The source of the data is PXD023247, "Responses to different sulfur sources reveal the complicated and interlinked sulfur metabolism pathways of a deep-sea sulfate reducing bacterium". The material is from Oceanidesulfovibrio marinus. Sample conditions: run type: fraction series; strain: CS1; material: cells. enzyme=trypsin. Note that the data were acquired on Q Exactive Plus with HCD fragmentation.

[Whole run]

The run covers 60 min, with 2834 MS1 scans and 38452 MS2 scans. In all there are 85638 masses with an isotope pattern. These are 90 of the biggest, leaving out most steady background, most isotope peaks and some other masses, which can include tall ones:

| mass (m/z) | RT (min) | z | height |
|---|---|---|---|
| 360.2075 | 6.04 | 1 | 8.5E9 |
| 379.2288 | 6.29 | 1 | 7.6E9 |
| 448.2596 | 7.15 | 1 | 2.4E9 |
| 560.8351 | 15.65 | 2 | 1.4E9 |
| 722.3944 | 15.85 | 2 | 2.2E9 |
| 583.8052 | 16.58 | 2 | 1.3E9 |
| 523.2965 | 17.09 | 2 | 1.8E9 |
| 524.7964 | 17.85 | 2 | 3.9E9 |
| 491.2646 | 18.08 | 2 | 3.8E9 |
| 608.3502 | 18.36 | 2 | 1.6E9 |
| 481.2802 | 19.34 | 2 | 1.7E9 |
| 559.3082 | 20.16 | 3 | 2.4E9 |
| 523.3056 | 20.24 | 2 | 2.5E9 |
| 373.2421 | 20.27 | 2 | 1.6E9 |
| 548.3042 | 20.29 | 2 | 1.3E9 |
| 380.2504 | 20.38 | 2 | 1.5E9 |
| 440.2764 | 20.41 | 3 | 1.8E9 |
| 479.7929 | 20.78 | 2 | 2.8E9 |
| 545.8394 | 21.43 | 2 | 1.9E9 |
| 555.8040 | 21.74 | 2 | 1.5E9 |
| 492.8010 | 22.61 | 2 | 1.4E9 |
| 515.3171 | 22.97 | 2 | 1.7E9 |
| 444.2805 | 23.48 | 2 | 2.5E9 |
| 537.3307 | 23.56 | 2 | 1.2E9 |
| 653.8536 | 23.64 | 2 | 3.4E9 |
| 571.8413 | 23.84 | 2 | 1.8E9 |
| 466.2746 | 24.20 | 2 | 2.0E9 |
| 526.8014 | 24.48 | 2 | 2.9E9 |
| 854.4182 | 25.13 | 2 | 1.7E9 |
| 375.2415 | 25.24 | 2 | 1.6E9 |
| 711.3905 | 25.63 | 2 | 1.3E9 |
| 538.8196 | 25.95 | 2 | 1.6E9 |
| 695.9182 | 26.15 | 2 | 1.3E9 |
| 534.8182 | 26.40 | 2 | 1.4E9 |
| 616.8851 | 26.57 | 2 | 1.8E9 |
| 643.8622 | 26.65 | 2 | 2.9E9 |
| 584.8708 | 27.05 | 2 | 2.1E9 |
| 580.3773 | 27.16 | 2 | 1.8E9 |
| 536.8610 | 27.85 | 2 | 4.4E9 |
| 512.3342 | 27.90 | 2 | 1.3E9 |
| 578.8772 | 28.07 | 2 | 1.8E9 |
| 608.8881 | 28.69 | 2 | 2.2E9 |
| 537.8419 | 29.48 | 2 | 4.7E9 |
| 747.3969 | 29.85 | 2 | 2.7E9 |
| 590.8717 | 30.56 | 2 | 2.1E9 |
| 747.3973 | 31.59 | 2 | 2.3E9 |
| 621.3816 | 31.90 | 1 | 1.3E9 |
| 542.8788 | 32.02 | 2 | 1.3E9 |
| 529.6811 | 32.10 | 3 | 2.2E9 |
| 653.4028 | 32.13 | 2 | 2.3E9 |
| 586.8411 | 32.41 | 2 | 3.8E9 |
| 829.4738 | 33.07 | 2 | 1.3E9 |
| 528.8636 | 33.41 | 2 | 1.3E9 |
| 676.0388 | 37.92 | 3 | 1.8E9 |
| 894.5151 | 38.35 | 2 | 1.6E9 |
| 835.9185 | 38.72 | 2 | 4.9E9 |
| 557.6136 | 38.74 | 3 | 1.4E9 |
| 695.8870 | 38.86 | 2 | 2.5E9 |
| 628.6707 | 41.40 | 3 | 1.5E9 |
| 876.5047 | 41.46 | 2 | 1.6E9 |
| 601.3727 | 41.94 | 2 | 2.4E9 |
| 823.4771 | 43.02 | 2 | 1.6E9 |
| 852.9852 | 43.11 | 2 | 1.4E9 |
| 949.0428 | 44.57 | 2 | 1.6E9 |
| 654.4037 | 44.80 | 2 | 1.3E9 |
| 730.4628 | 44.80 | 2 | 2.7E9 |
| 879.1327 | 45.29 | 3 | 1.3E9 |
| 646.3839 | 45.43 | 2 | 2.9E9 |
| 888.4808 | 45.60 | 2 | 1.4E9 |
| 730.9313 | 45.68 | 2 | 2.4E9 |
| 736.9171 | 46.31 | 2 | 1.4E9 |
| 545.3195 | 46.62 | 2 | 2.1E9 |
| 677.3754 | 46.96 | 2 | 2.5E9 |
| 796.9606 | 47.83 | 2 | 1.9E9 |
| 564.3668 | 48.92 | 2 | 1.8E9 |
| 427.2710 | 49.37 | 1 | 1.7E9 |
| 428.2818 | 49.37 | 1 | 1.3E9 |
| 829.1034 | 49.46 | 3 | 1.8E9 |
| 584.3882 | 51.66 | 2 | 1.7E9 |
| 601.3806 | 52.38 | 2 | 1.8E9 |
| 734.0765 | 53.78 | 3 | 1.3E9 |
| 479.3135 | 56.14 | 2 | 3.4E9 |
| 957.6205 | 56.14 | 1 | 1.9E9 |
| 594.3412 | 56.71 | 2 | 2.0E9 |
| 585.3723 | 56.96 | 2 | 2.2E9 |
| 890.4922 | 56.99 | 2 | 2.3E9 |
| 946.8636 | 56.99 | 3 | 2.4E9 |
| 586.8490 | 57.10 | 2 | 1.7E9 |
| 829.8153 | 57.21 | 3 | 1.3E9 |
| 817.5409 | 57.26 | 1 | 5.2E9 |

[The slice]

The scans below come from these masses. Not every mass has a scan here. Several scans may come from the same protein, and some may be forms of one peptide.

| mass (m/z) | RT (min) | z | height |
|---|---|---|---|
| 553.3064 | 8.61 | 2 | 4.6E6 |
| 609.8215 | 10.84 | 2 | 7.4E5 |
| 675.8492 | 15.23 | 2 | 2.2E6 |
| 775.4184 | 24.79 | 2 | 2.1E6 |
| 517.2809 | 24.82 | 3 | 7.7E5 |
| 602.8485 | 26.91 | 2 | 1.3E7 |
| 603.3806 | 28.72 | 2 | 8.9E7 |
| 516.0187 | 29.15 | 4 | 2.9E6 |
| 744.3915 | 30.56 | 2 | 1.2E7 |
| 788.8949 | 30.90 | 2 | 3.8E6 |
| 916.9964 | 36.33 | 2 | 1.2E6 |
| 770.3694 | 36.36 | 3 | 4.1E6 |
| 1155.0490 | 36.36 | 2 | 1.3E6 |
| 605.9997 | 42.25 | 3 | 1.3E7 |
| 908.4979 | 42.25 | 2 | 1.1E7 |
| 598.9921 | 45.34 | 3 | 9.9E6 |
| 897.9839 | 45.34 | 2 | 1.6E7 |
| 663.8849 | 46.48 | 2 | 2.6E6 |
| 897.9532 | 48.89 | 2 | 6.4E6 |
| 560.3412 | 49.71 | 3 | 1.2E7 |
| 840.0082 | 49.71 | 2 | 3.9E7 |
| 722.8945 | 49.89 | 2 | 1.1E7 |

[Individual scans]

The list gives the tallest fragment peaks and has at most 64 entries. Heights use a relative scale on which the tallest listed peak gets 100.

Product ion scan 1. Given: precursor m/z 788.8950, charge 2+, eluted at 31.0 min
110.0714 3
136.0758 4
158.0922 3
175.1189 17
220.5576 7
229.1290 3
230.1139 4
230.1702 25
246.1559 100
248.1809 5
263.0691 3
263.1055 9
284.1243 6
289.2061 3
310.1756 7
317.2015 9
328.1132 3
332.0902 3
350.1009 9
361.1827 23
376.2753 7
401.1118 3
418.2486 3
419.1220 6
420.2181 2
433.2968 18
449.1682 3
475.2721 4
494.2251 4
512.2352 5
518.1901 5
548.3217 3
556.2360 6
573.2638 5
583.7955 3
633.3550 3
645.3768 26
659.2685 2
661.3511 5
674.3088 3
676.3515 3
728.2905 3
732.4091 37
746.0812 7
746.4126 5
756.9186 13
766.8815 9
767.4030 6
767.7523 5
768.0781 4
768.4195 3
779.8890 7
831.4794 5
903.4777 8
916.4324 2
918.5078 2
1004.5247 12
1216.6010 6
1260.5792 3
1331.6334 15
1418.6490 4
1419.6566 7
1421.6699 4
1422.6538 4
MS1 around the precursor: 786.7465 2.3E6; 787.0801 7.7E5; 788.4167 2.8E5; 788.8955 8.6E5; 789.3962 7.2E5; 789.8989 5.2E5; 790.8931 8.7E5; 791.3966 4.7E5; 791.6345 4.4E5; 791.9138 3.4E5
Top hit: (tmt)-STGWELTPDDAR - very high
Source protein: Formylglycine-generating enzyme family protein (DQK91_00645, A0A6P1ZPN7)
Fragment ions: 158.0922 (y1-NH3); 175.1189 (y1); 229.1290 (y2-NH3); 230.1702 (whole tag); 246.1559 (y2); 289.2061 (a1); 317.2015 (b1); 328.1132 (int(PDD)); 361.1827 (y3); 418.2486 (b2); 475.2721 (b3); 556.2360 (y5-NH3); 573.2638 (y5); 633.3550 (a4); 661.3511 (b4); 674.3088 (y6); 779.8890 (prec-H2O^2+); 903.4777 (b6); 916.4324 (y8); 1004.5247 (b7); 1216.6010 (b9); 1260.5792 (y11); 1331.6334 (b10)

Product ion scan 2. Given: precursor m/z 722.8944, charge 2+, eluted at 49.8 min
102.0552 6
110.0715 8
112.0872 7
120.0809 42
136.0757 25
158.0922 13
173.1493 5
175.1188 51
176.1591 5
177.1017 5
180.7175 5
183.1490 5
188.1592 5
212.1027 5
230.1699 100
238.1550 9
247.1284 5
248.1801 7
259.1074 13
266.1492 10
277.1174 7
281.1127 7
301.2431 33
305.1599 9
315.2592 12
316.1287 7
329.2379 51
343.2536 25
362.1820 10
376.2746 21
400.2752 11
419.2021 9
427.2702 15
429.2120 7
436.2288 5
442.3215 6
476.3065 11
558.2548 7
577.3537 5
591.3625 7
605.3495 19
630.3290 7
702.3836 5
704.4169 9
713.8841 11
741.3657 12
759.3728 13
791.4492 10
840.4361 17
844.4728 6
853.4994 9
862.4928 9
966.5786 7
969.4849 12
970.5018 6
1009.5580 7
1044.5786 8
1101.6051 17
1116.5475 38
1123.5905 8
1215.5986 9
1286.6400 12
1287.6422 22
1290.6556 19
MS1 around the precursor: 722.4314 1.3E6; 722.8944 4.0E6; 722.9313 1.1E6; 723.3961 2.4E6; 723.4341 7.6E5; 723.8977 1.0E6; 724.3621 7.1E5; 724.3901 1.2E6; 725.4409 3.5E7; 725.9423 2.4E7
Top hit: (tmt)-VFEVSAFGGFR - very high
Source protein: GAK system ATP-grasp enzyme (DQK91_12535, A0A6P1ZIP2)
Fragment ions: 102.0552 (immonium E); 112.0872 (immonium R-NH3); 120.0809 (immonium F); 158.0922 (y1-NH3); 175.1188 (y1); 230.1699 (whole tag); 259.1074 (int(FE-H2O)); 277.1174 (int(FE)); 301.2431 (a1); 305.1599 (y2-NH3); 329.2379 (b1); 362.1820 (y3-NH3); 419.2021 (y4-NH3); 436.2288 (y4); 476.3065 (b2); 577.3537 (a3); 605.3495 (b3); 704.4169 (b4); 713.8841 (prec-H2O^2+); 741.3657 (y7); 791.4492 (b5); 840.4361 (y8); 844.4728 (b6-H2O); 862.4928 (b6); 969.4849 (y9); 1009.5580 (b7); 1116.5475 (y10); 1123.5905 (b9)

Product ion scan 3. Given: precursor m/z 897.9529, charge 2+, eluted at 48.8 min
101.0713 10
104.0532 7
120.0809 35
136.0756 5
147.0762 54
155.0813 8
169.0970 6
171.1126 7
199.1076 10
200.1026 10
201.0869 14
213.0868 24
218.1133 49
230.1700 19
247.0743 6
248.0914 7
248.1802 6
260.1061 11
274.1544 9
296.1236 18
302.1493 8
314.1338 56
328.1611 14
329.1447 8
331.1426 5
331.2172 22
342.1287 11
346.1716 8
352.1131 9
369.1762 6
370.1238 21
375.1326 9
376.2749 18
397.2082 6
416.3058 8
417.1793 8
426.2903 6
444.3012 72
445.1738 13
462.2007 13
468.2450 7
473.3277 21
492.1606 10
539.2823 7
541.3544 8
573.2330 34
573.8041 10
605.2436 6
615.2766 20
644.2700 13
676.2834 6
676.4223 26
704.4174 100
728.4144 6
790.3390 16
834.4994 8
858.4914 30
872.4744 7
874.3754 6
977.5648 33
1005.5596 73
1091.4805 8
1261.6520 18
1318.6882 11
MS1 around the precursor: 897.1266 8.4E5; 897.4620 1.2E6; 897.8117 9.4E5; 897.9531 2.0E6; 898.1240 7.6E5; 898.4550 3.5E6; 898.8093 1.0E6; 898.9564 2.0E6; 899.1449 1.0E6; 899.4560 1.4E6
Top hit: (tmt)-TLPYPGFPTDMQAQ - very high
Source protein: UDP-N-acetylglucosamine 1-carboxyvinyltransferase (murA, A0ABX6NIE7)
Fragment ions: 101.0713 (immonium Q); 104.0532 (immonium M); 120.0809 (immonium F); 136.0756 (immonium Y); 147.0762 (y1); 155.0813 (int(PG)); 171.1126 (int(PT-CO)); 199.1076 (int(PT)); 200.1026 (y2-H2O); 201.0869 (y2-NH3); 218.1133 (y2); 230.1700 (whole tag); 247.0743 (int(DM)); 260.1061 (int(MQ)); 296.1236 (int(PTD-H2O)); 302.1493 (int(PGF)); 314.1338 (int(PTD)); 328.1611 (y3-H2O); 329.1447 (y3-NH3); 331.1426 (int(MQA)); 331.2172 (b1); 346.1716 (y3); 375.1326 (int(DMQ)); 416.3058 (a2); 426.2903 (b2-H2O); 444.3012 (b2); 445.1738 (int(PTDM)); 541.3544 (b3); 573.2330 (int(PTDMQ)); 615.2766 (int(PGFPTD)); 644.2700 (int(PTDMQA)); 676.4223 (a4); 704.4174 (b4); 790.3390 (y7); 858.4914 (b6); 977.5648 (a7); 1005.5596 (b7); 1091.4805 (y10); 1318.6882 (b10)

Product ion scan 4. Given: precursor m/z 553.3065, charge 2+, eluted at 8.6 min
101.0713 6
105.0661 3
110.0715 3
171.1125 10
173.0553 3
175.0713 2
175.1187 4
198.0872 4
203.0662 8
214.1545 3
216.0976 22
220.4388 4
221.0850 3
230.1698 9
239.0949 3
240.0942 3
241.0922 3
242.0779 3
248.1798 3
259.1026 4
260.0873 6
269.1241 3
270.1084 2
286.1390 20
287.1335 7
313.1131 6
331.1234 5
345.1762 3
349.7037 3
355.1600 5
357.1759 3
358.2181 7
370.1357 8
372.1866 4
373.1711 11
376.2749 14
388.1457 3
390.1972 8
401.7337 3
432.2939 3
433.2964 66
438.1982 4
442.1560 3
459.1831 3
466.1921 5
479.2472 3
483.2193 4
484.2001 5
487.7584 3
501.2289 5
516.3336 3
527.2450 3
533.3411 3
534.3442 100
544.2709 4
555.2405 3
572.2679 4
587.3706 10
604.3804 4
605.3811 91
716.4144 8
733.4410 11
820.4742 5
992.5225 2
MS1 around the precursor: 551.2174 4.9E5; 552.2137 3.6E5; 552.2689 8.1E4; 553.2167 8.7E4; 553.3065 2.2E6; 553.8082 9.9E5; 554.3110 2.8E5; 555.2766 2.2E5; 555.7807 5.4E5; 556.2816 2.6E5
Top hit: LGDSQATGK(tmt) - very high
Source protein: ATP-binding cassette domain-containing protein (E8L03_09030, A0ABX6NEN2)
Fragment ions: 101.0713 (immonium Q); 171.1125 (b2); 173.0553 (int(GD)); 175.0713 (int(DS-CO)); 198.0872 (int(SQ-H2O)); 203.0662 (int(DS)); 216.0976 (int(SQ)); 230.1698 (whole tag); 242.0779 (int(GDS-H2O)); 260.0873 (int(GDS)); 269.1241 (int(SQA-H2O)); 286.1390 (b3); 287.1335 (int(SQA)); 313.1131 (int(DSQ-H2O)); 331.1234 (int(DSQ)); 345.1762 (a4); 355.1600 (b4-H2O); 358.2181 (y5-H2O^2+); 373.1711 (b4); 376.2749 (y1); 388.1457 (int(GDSQ)); 401.7337 (y6-H2O^2+); 433.2964 (y2); 483.2193 (b5-H2O); 484.2001 (b5-NH3); 487.7584 (y8-H2O^2+); 501.2289 (b5); 516.3336 (y3-H2O); 534.3442 (y3); 544.2709 (a6); 555.2405 (b6-NH3); 572.2679 (b6); 587.3706 (y4-H2O); 605.3811 (y4); 716.4144 (y5-NH3); 733.4410 (y5); 820.4742 (y6); 992.5225 (y8)

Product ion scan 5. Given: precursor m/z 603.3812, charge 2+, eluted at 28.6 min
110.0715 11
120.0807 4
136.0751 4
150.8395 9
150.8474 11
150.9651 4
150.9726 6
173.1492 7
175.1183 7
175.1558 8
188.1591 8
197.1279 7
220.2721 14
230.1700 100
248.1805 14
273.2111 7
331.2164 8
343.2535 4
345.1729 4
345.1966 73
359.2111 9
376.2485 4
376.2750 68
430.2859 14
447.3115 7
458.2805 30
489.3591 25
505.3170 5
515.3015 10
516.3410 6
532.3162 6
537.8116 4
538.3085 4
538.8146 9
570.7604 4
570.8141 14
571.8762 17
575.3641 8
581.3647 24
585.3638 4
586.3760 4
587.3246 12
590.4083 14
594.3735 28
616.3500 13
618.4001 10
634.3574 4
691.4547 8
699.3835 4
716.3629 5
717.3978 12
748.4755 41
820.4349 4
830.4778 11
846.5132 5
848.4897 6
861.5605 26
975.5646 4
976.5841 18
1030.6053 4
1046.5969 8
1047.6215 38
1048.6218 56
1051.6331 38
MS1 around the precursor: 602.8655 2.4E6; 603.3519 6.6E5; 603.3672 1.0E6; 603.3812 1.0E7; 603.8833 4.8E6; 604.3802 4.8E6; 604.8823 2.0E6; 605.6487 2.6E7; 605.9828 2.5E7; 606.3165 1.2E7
Top hit: (tmt)-DIGTTLK(tmt) - very high
Source protein: UDP-N-acetylglucosamine 1-carboxyvinyltransferase (murA, A0ABX6NIE7)
Fragment ions: 230.1700 (whole tag); 345.1966 (b1); 376.2750 (y1); 430.2859 (a2); 458.2805 (b2); 489.3591 (y2); 515.3015 (b3); 590.4083 (y3); 594.3735 (prec-H2O^2+); 616.3500 (b4); 691.4547 (y4); 699.3835 (b5-H2O); 717.3978 (b5); 748.4755 (y5); 830.4778 (b6); 861.5605 (y6)

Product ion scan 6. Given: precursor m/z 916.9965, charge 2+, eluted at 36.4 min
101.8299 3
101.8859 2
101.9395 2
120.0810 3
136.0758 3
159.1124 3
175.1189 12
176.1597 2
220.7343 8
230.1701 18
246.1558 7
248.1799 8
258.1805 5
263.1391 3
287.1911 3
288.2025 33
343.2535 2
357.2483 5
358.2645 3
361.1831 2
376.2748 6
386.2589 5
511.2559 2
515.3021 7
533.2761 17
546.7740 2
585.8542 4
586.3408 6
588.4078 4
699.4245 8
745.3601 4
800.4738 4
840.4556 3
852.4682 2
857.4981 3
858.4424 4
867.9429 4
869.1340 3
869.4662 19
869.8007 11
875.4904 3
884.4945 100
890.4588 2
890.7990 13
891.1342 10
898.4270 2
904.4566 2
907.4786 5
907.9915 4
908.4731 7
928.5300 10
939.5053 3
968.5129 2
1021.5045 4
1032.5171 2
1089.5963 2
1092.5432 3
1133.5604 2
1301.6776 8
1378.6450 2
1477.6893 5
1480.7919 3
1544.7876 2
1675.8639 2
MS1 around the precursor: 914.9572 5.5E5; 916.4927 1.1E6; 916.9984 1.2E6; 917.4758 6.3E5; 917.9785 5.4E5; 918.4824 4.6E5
Top hit: (tmt)-GVEALTGAPVM(ox)ASDLR selected as M+1 - very high
Source protein: UDP-N-acetylglucosamine 1-carboxyvinyltransferase (murA, A0ABX6NIE7)
Fragment ions: 175.1189 (y1); 230.1701 (whole tag); 287.1911 (b1); 288.2025 (y2); 358.2645 (a2); 386.2589 (b2); 515.3021 (b3); 586.3408 (b4); 699.4245 (b5); 800.4738 (b6); 840.4556 (y8-CH4SO); 857.4981 (b7); 884.4945 (prec-CH4SO^2+); 904.4566 (y8); 907.4786 (prec-H2O^2+); 907.9915 (prec-NH3^2+); 928.5300 (b8); 968.5129 (y10-CH4SO); 1032.5171 (y10); 1133.5604 (y11); 1480.7919 (b14-CH4SO); 1544.7876 (b14)

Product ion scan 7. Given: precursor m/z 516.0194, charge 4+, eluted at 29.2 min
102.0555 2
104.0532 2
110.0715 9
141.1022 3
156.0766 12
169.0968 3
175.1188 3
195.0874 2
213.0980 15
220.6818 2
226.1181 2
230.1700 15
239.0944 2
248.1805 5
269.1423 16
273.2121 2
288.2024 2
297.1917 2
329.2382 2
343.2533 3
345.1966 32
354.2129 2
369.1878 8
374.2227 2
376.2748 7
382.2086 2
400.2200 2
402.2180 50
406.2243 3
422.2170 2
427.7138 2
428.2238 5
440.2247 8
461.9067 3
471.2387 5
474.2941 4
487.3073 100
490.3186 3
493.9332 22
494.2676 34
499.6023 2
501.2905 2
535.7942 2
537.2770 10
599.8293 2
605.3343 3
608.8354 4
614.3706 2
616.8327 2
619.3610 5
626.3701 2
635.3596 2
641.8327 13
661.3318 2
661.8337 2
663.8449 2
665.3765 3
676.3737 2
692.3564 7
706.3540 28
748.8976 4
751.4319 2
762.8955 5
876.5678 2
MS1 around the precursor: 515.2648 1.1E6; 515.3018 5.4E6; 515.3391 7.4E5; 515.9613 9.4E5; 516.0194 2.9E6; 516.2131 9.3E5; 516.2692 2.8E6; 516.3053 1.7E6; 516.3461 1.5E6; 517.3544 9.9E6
Top hit: (tmt)-LMMATHRPDEIPAGVGH - very high
Source protein: ATP-binding cassette domain-containing protein (E8L03_09030, A0ABX6NEN2)
Fragment ions: 102.0555 (immonium E); 104.0532 (immonium M); 110.0715 (immonium H); 156.0766 (y1); 195.0874 (y2-H2O); 213.0980 (y2); 226.1181 (int(PAG)); 230.1700 (whole tag); 269.1423 (y6^2+); 343.2533 (b1); 369.1878 (y4); 382.2086 (int(PAGVG)); 428.2238 (b9^3+); 440.2247 (y5); 471.2387 (b10^3+); 474.2941 (b2); 535.7942 (b7^2+); 537.2770 (y6); 605.3343 (b3); 641.8327 (b9^2+); 676.3737 (b4); 706.3540 (b10^2+); 762.8955 (b11^2+)

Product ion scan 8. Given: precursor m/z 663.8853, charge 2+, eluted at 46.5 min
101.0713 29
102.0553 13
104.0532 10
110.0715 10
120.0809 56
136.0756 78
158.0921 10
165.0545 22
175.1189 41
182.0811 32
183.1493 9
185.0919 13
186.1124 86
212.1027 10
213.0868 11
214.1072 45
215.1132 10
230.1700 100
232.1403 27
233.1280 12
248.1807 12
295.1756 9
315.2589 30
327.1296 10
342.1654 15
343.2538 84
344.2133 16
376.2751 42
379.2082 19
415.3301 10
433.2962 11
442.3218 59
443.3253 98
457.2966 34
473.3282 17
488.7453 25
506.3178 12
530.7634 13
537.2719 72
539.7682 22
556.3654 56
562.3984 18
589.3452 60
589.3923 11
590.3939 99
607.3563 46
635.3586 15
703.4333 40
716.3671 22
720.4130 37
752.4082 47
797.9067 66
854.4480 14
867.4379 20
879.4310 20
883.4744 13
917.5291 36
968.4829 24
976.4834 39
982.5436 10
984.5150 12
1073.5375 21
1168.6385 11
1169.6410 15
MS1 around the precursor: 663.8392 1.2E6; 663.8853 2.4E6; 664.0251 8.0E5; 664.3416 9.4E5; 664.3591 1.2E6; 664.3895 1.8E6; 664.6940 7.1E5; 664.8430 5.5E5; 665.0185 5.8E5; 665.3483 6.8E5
Top hit: (tmt)-LYVDYVLGR - very high
Source protein: GAK system ATP-grasp enzyme (DQK91_12535, A0A6P1ZIP2)
Fragment ions: 136.0756 (immonium Y); 158.0921 (y1-NH3); 175.1189 (y1); 215.1132 (y2-NH3); 230.1700 (whole tag); 232.1403 (y2); 315.2589 (a1); 343.2538 (b1); 506.3178 (b2); 607.3563 (y5); 720.4130 (b4); 883.4744 (b5); 982.5436 (b6); 984.5150 (y8)

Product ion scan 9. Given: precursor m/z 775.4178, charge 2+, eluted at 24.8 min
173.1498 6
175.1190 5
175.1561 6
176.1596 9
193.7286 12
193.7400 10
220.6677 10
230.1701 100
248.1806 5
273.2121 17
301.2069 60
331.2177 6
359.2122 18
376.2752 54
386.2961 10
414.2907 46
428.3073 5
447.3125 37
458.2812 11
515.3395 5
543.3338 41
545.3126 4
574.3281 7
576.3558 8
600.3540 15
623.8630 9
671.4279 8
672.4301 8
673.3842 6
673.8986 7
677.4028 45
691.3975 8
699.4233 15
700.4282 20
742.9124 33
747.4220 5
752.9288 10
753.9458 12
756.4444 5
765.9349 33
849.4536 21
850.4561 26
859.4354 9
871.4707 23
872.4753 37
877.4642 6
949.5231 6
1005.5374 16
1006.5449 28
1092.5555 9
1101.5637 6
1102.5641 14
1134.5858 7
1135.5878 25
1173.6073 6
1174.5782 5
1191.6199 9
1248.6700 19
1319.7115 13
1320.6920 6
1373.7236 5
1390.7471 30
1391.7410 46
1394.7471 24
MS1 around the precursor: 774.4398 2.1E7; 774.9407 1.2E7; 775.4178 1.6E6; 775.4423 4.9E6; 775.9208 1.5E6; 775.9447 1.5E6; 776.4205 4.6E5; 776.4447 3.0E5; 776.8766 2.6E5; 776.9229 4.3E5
Top hit: (tmt)-EVSQGEWEK(tmt) - high
Source protein: Formylglycine-generating enzyme family protein (DQK91_00645, A0A6P1ZPN7)
Fragment ions: 230.1701 (whole tag); 331.2177 (a1); 359.2122 (b1); 376.2752 (y1); 458.2812 (b2); 545.3126 (b3); 673.3842 (y3-H2O); 691.3975 (y3); 859.4354 (b6); 877.4642 (y5); 1092.5555 (y7); 1173.6073 (y8-H2O); 1191.6199 (y8)
Probable co-eluting peptide: (tmt)-AIEGVGDTEAK(tmt)/2 at m/z 774.44, with 414.2907 (b2); 447.3125 (y2); 543.3338 (b3); 576.3558 (y3); 600.3540 (b4); 677.4028 (y4); 699.4233 (b5); 756.4444 (b6); 849.4536 (y6); 871.4707 (b7); 1005.5374 (y8); 1101.5637 (b9); 1134.5858 (y9)

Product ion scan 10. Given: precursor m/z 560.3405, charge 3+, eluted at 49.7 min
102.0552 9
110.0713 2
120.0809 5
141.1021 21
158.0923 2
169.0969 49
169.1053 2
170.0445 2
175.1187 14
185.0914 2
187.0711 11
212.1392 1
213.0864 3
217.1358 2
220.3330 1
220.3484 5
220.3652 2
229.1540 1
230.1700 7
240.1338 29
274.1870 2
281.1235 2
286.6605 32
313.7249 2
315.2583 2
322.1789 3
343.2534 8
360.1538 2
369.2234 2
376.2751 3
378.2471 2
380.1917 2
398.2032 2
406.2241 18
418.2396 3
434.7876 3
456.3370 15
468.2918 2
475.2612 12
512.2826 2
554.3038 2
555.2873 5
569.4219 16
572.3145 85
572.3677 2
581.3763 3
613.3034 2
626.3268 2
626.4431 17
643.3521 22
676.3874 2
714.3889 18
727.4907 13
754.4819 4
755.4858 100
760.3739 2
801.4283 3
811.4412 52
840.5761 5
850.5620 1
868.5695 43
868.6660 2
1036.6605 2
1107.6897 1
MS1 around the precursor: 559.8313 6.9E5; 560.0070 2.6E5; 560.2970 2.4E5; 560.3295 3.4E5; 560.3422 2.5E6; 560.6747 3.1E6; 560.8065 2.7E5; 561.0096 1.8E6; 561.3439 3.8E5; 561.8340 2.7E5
Top hit: (tmt)-LLLGELPAAPGGSVR - very high
Source protein: ATP-binding cassette domain-containing protein (E8L03_09030, A0ABX6NEN2)
Fragment ions: 102.0552 (immonium E); 141.1021 (int(PA-CO)); 158.0923 (y1-NH3); 169.0969 (int(PA)); 175.1187 (y1); 187.0711 (int(GE)); 230.1700 (whole tag); 240.1338 (int(PAA)); 274.1870 (y2); 286.6605 (y6^2+); 315.2583 (a1); 322.1789 (y7^2+); 343.2534 (b1); 398.2032 (int(PGGSV)); 406.2241 (y9^2+); 418.2396 (y4); 456.3370 (b2); 475.2612 (y5); 554.3038 (y6-H2O); 555.2873 (y6-NH3); 569.4219 (b3); 572.3145 (y6); 626.3268 (y7-NH3); 626.4431 (b4); 643.3521 (y7); 714.3889 (y8); 727.4907 (a5); 755.4858 (b5); 811.4412 (y9); 840.5761 (a6); 850.5620 (b6-H2O); 868.5695 (b6); 1036.6605 (b8); 1107.6897 (b9)

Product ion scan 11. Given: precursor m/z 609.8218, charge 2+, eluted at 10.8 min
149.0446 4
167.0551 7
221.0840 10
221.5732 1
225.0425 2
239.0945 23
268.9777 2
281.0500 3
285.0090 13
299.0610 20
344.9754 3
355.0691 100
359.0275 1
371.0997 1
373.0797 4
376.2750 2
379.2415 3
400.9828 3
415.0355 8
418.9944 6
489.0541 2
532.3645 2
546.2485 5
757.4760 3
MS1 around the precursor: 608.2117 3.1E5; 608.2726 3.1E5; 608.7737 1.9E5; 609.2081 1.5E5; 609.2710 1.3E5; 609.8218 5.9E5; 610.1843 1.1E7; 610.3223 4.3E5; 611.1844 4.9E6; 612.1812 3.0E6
Top hit: VDSC(cam)PQGVK(tmt) - low
Source protein: ATP-binding cassette domain-containing protein (E8L03_09030, A0ABX6NEN2), if the peptide is right
Fragment ions: 376.2750 (y1); 379.2415 (y5^2+); 532.3645 (y3); 757.4760 (y5)

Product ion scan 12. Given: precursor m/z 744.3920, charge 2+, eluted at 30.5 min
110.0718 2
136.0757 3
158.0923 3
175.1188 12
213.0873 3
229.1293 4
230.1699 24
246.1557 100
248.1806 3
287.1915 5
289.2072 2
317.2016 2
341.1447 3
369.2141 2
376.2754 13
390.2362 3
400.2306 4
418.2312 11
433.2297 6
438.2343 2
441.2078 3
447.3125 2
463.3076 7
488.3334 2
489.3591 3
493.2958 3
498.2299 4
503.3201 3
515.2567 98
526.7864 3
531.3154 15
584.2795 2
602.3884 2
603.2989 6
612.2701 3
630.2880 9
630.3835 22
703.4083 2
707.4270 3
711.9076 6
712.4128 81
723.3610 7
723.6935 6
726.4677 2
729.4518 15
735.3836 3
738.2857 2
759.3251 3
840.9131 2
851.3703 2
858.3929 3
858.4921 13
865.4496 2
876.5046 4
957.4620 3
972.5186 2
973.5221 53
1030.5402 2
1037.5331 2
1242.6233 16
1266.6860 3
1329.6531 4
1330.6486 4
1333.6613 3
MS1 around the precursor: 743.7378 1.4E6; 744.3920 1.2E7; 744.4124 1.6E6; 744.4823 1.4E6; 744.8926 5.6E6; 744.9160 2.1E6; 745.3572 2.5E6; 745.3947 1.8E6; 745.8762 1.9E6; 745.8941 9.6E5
Top hit: (tmt)-GMLVVEN(deam)GPDAR - very high
Source protein: GAK system ATP-grasp enzyme (DQK91_12535, A0A6P1ZIP2)
Fragment ions: 158.0923 (y1-NH3); 175.1188 (y1); 213.0873 (int(PD)); 229.1293 (y2-NH3); 230.1699 (whole tag); 246.1557 (y2); 287.1915 (b1); 341.1447 (int(GPDA)); 390.2362 (a2); 418.2312 (b2); 441.2078 (y4-NH3); 498.2299 (y5-NH3); 503.3201 (a3); 515.2567 (y5); 531.3154 (b3); 602.3884 (a4); 612.2701 (y6-H2O); 630.2880 (y6); 630.3835 (b4); 729.4518 (b5); 735.3836 (prec-H2O^2+); 759.3251 (y7); 858.3929 (y8); 858.4921 (b6); 957.4620 (y9); 973.5221 (b7); 1030.5402 (b8); 1242.6233 (b10)

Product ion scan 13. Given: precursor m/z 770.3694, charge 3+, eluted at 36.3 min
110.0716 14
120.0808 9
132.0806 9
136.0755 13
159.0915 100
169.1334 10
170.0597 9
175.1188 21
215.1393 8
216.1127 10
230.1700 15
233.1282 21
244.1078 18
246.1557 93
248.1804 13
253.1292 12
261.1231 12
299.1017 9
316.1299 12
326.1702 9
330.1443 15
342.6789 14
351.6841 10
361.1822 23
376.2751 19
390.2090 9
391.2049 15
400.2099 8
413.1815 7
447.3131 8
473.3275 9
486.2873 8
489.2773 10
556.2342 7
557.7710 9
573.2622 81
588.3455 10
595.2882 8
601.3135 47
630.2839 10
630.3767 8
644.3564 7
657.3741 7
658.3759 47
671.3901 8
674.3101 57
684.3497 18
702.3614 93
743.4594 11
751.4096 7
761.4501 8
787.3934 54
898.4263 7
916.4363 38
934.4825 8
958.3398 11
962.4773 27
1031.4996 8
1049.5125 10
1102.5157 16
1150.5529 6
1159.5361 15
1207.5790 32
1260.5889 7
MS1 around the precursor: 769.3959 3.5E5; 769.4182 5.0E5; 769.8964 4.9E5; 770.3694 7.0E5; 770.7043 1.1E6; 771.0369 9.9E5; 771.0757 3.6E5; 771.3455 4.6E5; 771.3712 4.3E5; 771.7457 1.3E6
Compared with scan 1, this peptide measures about 732.31 Da heavier. The peaks in common include scan 1's y1, y2, y3, y5, y6, y8 and y11. Shifted by that mass: scan 1's b1 to 1049.5125 (b8 here), b2 to 1150.5529 (b9 here), b3 to 1207.5790 (b10 here).
Top hit: (tmt)-AGQDTPYSTGWELTPDDAR - very high
Source protein: Formylglycine-generating enzyme family protein (DQK91_00645, A0A6P1ZPN7)
Fragment ions: 136.0755 (immonium Y); 159.0915 (immonium W); 175.1188 (y1); 215.1393 (int(LT)); 216.1127 (int(GW-CO)); 230.1700 (whole tag); 233.1282 (int(PY-CO)); 244.1078 (int(GW)); 246.1557 (y2); 261.1231 (int(PY)); 316.1299 (int(WE)); 361.1822 (y3); 486.2873 (b3); 556.2342 (y5-NH3); 573.2622 (y5); 601.3135 (b4); 674.3101 (y6); 684.3497 (b5-H2O); 702.3614 (b5); 787.3934 (y7); 898.4263 (y8-H2O); 916.4363 (y8); 934.4825 (a7); 962.4773 (b7); 1031.4996 (b8-H2O); 1049.5125 (b8); 1102.5157 (y9); 1150.5529 (b9); 1159.5361 (y10); 1207.5790 (b10); 1260.5889 (y11)

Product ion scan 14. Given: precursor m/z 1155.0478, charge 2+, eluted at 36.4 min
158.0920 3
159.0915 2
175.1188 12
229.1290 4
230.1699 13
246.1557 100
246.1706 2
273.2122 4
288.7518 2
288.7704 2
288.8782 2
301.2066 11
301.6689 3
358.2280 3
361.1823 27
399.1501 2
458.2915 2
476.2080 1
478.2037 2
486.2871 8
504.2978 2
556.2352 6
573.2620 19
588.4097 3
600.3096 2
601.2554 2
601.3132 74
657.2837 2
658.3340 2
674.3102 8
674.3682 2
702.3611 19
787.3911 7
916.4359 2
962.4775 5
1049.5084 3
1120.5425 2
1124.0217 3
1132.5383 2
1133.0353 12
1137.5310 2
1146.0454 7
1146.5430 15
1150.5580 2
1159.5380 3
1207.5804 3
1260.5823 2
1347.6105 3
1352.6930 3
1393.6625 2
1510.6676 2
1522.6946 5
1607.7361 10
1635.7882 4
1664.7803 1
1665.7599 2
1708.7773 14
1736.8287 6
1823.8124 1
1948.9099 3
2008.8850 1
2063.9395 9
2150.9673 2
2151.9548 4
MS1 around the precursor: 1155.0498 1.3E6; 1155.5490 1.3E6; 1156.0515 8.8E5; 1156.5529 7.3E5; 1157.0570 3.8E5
Same neutral mass as scan 13, at another charge and at about the same time. Shared peaks include that scan's y2, y3, y5, y6, y7, y8, y10 and y11.
Top hit: (tmt)-AGQDTPYSTGWELTPDDAR - very high
Source protein: Formylglycine-generating enzyme family protein (DQK91_00645, A0A6P1ZPN7)
Fragment ions: 158.0920 (y1-NH3); 159.0915 (immonium W); 175.1188 (y1); 229.1290 (y2-NH3); 230.1699 (whole tag); 246.1557 (y2); 273.2122 (a1); 301.2066 (b1); 358.2280 (b2); 361.1823 (y3); 399.1501 (int(PDDA)); 458.2915 (a3); 476.2080 (y4); 486.2871 (b3); 556.2352 (y5-NH3); 573.2620 (y5); 601.3132 (b4); 657.2837 (y6-NH3); 674.3102 (y6); 674.3682 (a5); 702.3611 (b5); 787.3911 (y7); 916.4359 (y8); 962.4775 (b7); 1049.5084 (b8); 1132.5383 (b9-H2O); 1146.0454 (prec-H2O^2+); 1146.5430 (prec-NH3^2+); 1150.5580 (b9); 1159.5380 (y10); 1207.5804 (b10); 1260.5823 (y11); 1347.6105 (y12); 1393.6625 (b11); 1510.6676 (y13); 1522.6946 (b12); 1607.7361 (y14); 1635.7882 (b13); 1708.7773 (y15); 1736.8287 (b14); 1823.8124 (y16); 1948.9099 (b16); 2008.8850 (y18); 2063.9395 (b17)

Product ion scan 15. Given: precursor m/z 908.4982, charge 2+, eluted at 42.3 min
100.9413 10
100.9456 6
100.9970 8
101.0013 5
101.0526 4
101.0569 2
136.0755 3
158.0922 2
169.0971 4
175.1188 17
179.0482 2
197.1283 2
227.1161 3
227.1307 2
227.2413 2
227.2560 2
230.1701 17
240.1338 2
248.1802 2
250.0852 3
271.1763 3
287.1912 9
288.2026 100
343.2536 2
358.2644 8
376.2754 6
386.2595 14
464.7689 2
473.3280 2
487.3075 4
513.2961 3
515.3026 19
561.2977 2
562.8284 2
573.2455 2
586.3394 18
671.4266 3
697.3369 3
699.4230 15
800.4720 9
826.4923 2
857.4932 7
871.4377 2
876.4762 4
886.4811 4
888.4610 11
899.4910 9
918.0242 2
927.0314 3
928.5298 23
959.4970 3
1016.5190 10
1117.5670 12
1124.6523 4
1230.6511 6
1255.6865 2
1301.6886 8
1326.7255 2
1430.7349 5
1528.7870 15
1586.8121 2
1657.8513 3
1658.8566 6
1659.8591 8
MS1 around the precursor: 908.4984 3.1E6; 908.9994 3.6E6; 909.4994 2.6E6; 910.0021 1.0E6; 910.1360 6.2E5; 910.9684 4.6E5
Top hit: (tmt)-GVEALTGAPVMASDLR - very high
Source protein: UDP-N-acetylglucosamine 1-carboxyvinyltransferase (murA, A0ABX6NIE7)
Fragment ions: 158.0922 (y1-NH3); 169.0971 (int(AP)); 175.1188 (y1); 197.1283 (int(PV)); 230.1701 (whole tag); 271.1763 (y2-NH3); 287.1912 (b1); 288.2026 (y2); 358.2644 (a2); 386.2595 (b2); 487.3075 (a3); 515.3026 (b3); 561.2977 (y5); 586.3394 (b4); 671.4266 (a5); 699.4230 (b5); 800.4720 (b6); 857.4932 (b7); 871.4377 (y8-NH3); 888.4610 (y8); 899.4910 (prec-H2O^2+); 928.5298 (b8); 959.4970 (y9); 1016.5190 (y10); 1117.5670 (y11); 1124.6523 (b10); 1230.6511 (y12); 1255.6865 (b11); 1301.6886 (y13); 1326.7255 (b12); 1430.7349 (y14); 1528.7870 (b14)

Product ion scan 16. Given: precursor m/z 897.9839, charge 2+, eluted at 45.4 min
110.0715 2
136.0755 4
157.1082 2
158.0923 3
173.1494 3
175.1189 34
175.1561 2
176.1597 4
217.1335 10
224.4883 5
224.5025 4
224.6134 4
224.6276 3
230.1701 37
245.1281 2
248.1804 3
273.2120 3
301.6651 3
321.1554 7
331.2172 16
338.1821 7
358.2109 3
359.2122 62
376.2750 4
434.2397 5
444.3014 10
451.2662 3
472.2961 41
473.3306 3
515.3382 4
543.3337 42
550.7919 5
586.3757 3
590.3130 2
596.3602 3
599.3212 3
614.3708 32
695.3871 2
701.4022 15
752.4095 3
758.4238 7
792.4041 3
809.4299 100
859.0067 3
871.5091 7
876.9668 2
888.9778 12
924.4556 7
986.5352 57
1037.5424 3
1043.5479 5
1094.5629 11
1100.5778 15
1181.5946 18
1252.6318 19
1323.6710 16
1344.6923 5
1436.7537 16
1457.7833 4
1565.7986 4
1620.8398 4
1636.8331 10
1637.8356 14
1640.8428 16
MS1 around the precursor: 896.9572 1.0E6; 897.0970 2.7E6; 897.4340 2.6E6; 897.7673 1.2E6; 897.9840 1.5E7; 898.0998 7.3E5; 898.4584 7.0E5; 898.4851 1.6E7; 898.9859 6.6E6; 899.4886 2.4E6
Top hit: (tmt)-ELAASGLDGGPFLYR - very high
Source protein: ATP-binding cassette domain-containing protein (E8L03_09030, A0ABX6NEN2)
Fragment ions: 136.0755 (immonium Y); 157.1082 (y1-H2O); 158.0923 (y1-NH3); 175.1189 (y1); 217.1335 (int(PF-CO)); 230.1701 (whole tag); 245.1281 (int(PF)); 321.1554 (y2-NH3); 331.2172 (a1); 338.1821 (y2); 358.2109 (int(PFL)); 359.2122 (b1); 434.2397 (y3-NH3); 444.3014 (a2); 451.2662 (y3); 472.2961 (b2); 515.3382 (a3); 543.3337 (b3); 586.3757 (a4); 596.3602 (b4-H2O); 614.3708 (b4); 695.3871 (y5); 701.4022 (b5); 752.4095 (y6); 758.4238 (b6); 792.4041 (y7-NH3); 809.4299 (y7); 871.5091 (b7); 888.9778 (prec-H2O^2+); 924.4556 (y8); 986.5352 (b8); 1037.5424 (y9); 1043.5479 (b9); 1094.5629 (y10); 1100.5778 (b10); 1181.5946 (y11); 1252.6318 (y12); 1323.6710 (y13); 1344.6923 (b12); 1436.7537 (y14); 1457.7833 (b13); 1620.8398 (b14)

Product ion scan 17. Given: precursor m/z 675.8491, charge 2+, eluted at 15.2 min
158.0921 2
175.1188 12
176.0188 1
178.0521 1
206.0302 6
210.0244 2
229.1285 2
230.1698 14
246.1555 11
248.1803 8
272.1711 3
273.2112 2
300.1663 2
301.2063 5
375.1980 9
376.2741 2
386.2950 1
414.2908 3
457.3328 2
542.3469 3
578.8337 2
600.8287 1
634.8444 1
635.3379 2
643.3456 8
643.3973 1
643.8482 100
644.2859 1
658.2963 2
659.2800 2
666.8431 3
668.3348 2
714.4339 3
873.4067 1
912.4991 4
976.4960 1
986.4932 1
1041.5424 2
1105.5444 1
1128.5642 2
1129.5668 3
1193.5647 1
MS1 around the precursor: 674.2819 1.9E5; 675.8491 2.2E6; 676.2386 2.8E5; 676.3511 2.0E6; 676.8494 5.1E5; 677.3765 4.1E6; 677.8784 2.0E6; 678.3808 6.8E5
Top hit: (tmt)-ALQTAM(ox)DEAR - very high
Source protein: Uncharacterized protein (E8L03_08275, A0ABX6NE89)
Fragment ions: 158.0921 (y1-NH3); 175.1188 (y1); 229.1285 (y2-NH3); 230.1698 (whole tag); 246.1555 (y2); 273.2112 (a1); 301.2063 (b1); 375.1980 (y3); 386.2950 (a2); 414.2908 (b2); 542.3469 (b3); 643.3973 (b4); 643.8482 (prec-CH4SO^2+); 666.8431 (prec-H2O^2+); 714.4339 (b5); 873.4067 (y8-CH4SO); 912.4991 (b7-CH4SO); 976.4960 (b7); 986.4932 (y9-CH4SO); 1041.5424 (b8-CH4SO); 1105.5444 (b8)

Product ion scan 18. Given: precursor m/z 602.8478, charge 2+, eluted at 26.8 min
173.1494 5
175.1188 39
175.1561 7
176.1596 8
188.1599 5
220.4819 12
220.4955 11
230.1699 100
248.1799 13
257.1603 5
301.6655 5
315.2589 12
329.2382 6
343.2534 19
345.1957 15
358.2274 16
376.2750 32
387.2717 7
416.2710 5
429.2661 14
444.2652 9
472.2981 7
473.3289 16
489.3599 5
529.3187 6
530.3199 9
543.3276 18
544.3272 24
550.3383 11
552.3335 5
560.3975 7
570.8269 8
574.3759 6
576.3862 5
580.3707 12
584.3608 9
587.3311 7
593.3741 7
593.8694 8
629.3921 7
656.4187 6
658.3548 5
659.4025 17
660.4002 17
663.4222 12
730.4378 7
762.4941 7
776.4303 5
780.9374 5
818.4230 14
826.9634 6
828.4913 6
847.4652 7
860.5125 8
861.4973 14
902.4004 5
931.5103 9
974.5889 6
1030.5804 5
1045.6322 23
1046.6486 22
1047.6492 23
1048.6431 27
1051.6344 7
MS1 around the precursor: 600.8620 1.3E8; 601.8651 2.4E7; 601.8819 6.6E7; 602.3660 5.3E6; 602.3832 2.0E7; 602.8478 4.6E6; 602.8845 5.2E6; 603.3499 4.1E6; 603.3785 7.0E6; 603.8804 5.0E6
Top hit: (tmt)-QAPYELVR - very high
Source protein: UDP-N-acetylglucosamine 1-carboxyvinyltransferase (murA, A0ABX6NIE7)
Fragment ions: 175.1188 (y1); 230.1699 (whole tag); 257.1603 (y2-NH3); 358.2274 (b1); 387.2717 (y3); 429.2661 (b2); 776.4303 (y6); 818.4230 (b5); 847.4652 (y7); 931.5103 (b6); 1030.5804 (b7)

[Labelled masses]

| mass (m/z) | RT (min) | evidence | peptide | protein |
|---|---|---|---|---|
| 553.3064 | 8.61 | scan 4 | LGDSQATGK(tmt) | ATP-binding cassette domain-containing protein (A0ABX6NEN2) |
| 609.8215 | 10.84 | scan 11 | VDSC(cam)PQGVK(tmt) (uncertain) | ATP-binding cassette domain-containing protein (A0ABX6NEN2), if the peptide is right |
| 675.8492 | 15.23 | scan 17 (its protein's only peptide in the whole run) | (tmt)-ALQTAM(ox)DEAR | Uncharacterized protein (A0ABX6NE89) (rests on one peptide) |
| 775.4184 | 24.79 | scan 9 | (tmt)-EVSQGEWEK(tmt) | Formylglycine-generating enzyme family protein (A0A6P1ZPN7) |
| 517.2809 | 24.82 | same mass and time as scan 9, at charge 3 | (tmt)-EVSQGEWEK(tmt) | Formylglycine-generating enzyme family protein (A0A6P1ZPN7) |
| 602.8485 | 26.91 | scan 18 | (tmt)-QAPYELVR | murA |
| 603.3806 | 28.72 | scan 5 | (tmt)-DIGTTLK(tmt) | murA |
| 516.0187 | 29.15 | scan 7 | (tmt)-LMMATHRPDEIPAGVGH | ATP-binding cassette domain-containing protein (A0ABX6NEN2) |
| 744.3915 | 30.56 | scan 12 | (tmt)-GMLVVEN(deam)GPDAR | GAK system ATP-grasp enzyme (A0A6P1ZIP2) |
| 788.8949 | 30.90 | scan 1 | (tmt)-STGWELTPDDAR | Formylglycine-generating enzyme family protein (A0A6P1ZPN7) |
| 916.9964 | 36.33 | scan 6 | (tmt)-GVEALTGAPVM(ox)ASDLR selected as M+1 | murA |
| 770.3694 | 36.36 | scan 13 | (tmt)-AGQDTPYSTGWELTPDDAR | Formylglycine-generating enzyme family protein (A0A6P1ZPN7) |
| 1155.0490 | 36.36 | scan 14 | (tmt)-AGQDTPYSTGWELTPDDAR | Formylglycine-generating enzyme family protein (A0A6P1ZPN7) |
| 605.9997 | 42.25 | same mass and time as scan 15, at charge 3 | (tmt)-GVEALTGAPVMASDLR | murA |
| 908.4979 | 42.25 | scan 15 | (tmt)-GVEALTGAPVMASDLR | murA |
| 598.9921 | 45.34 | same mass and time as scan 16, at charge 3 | (tmt)-ELAASGLDGGPFLYR | ATP-binding cassette domain-containing protein (A0ABX6NEN2) |
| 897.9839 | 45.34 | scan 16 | (tmt)-ELAASGLDGGPFLYR | ATP-binding cassette domain-containing protein (A0ABX6NEN2) |
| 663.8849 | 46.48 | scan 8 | (tmt)-LYVDYVLGR | GAK system ATP-grasp enzyme (A0A6P1ZIP2) |
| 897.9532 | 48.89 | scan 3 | (tmt)-TLPYPGFPTDMQAQ | murA |
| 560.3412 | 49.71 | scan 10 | (tmt)-LLLGELPAAPGGSVR | ATP-binding cassette domain-containing protein (A0ABX6NEN2) |
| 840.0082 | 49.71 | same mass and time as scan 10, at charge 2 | (tmt)-LLLGELPAAPGGSVR | ATP-binding cassette domain-containing protein (A0ABX6NEN2) |
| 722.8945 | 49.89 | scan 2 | (tmt)-VFEVSAFGGFR | GAK system ATP-grasp enzyme (A0A6P1ZIP2) |

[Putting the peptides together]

- Scans 1, 9, 13 and 14: 3 peptides of Formylglycine-generating enzyme family protein (DQK91_00645, A0A6P1ZPN7). These scans cover residues 111-119 and 183-201 of its 310 residues.
- Scans 2, 8 and 12: 3 peptides of GAK system ATP-grasp enzyme (DQK91_12535, A0A6P1ZIP2). These scans cover residues 151-162, 258-268 and 281-289 of its 292 residues.
- Scans 3, 5, 6, 15 and 18: 4 peptides of UDP-N-acetylglucosamine 1-carboxyvinyltransferase (murA, A0ABX6NIE7). These scans cover residues 49-55, 82-89, 298-311 and 358-373 of its 420 residues.
- Scans 4, 7, 10 and 16: 4 peptides of ATP-binding cassette domain-containing protein (E8L03_09030, A0ABX6NEN2). These scans cover residues 111-125, 218-234, 272-280 and 329-343 of its 526 residues. Scan 11 may belong here too.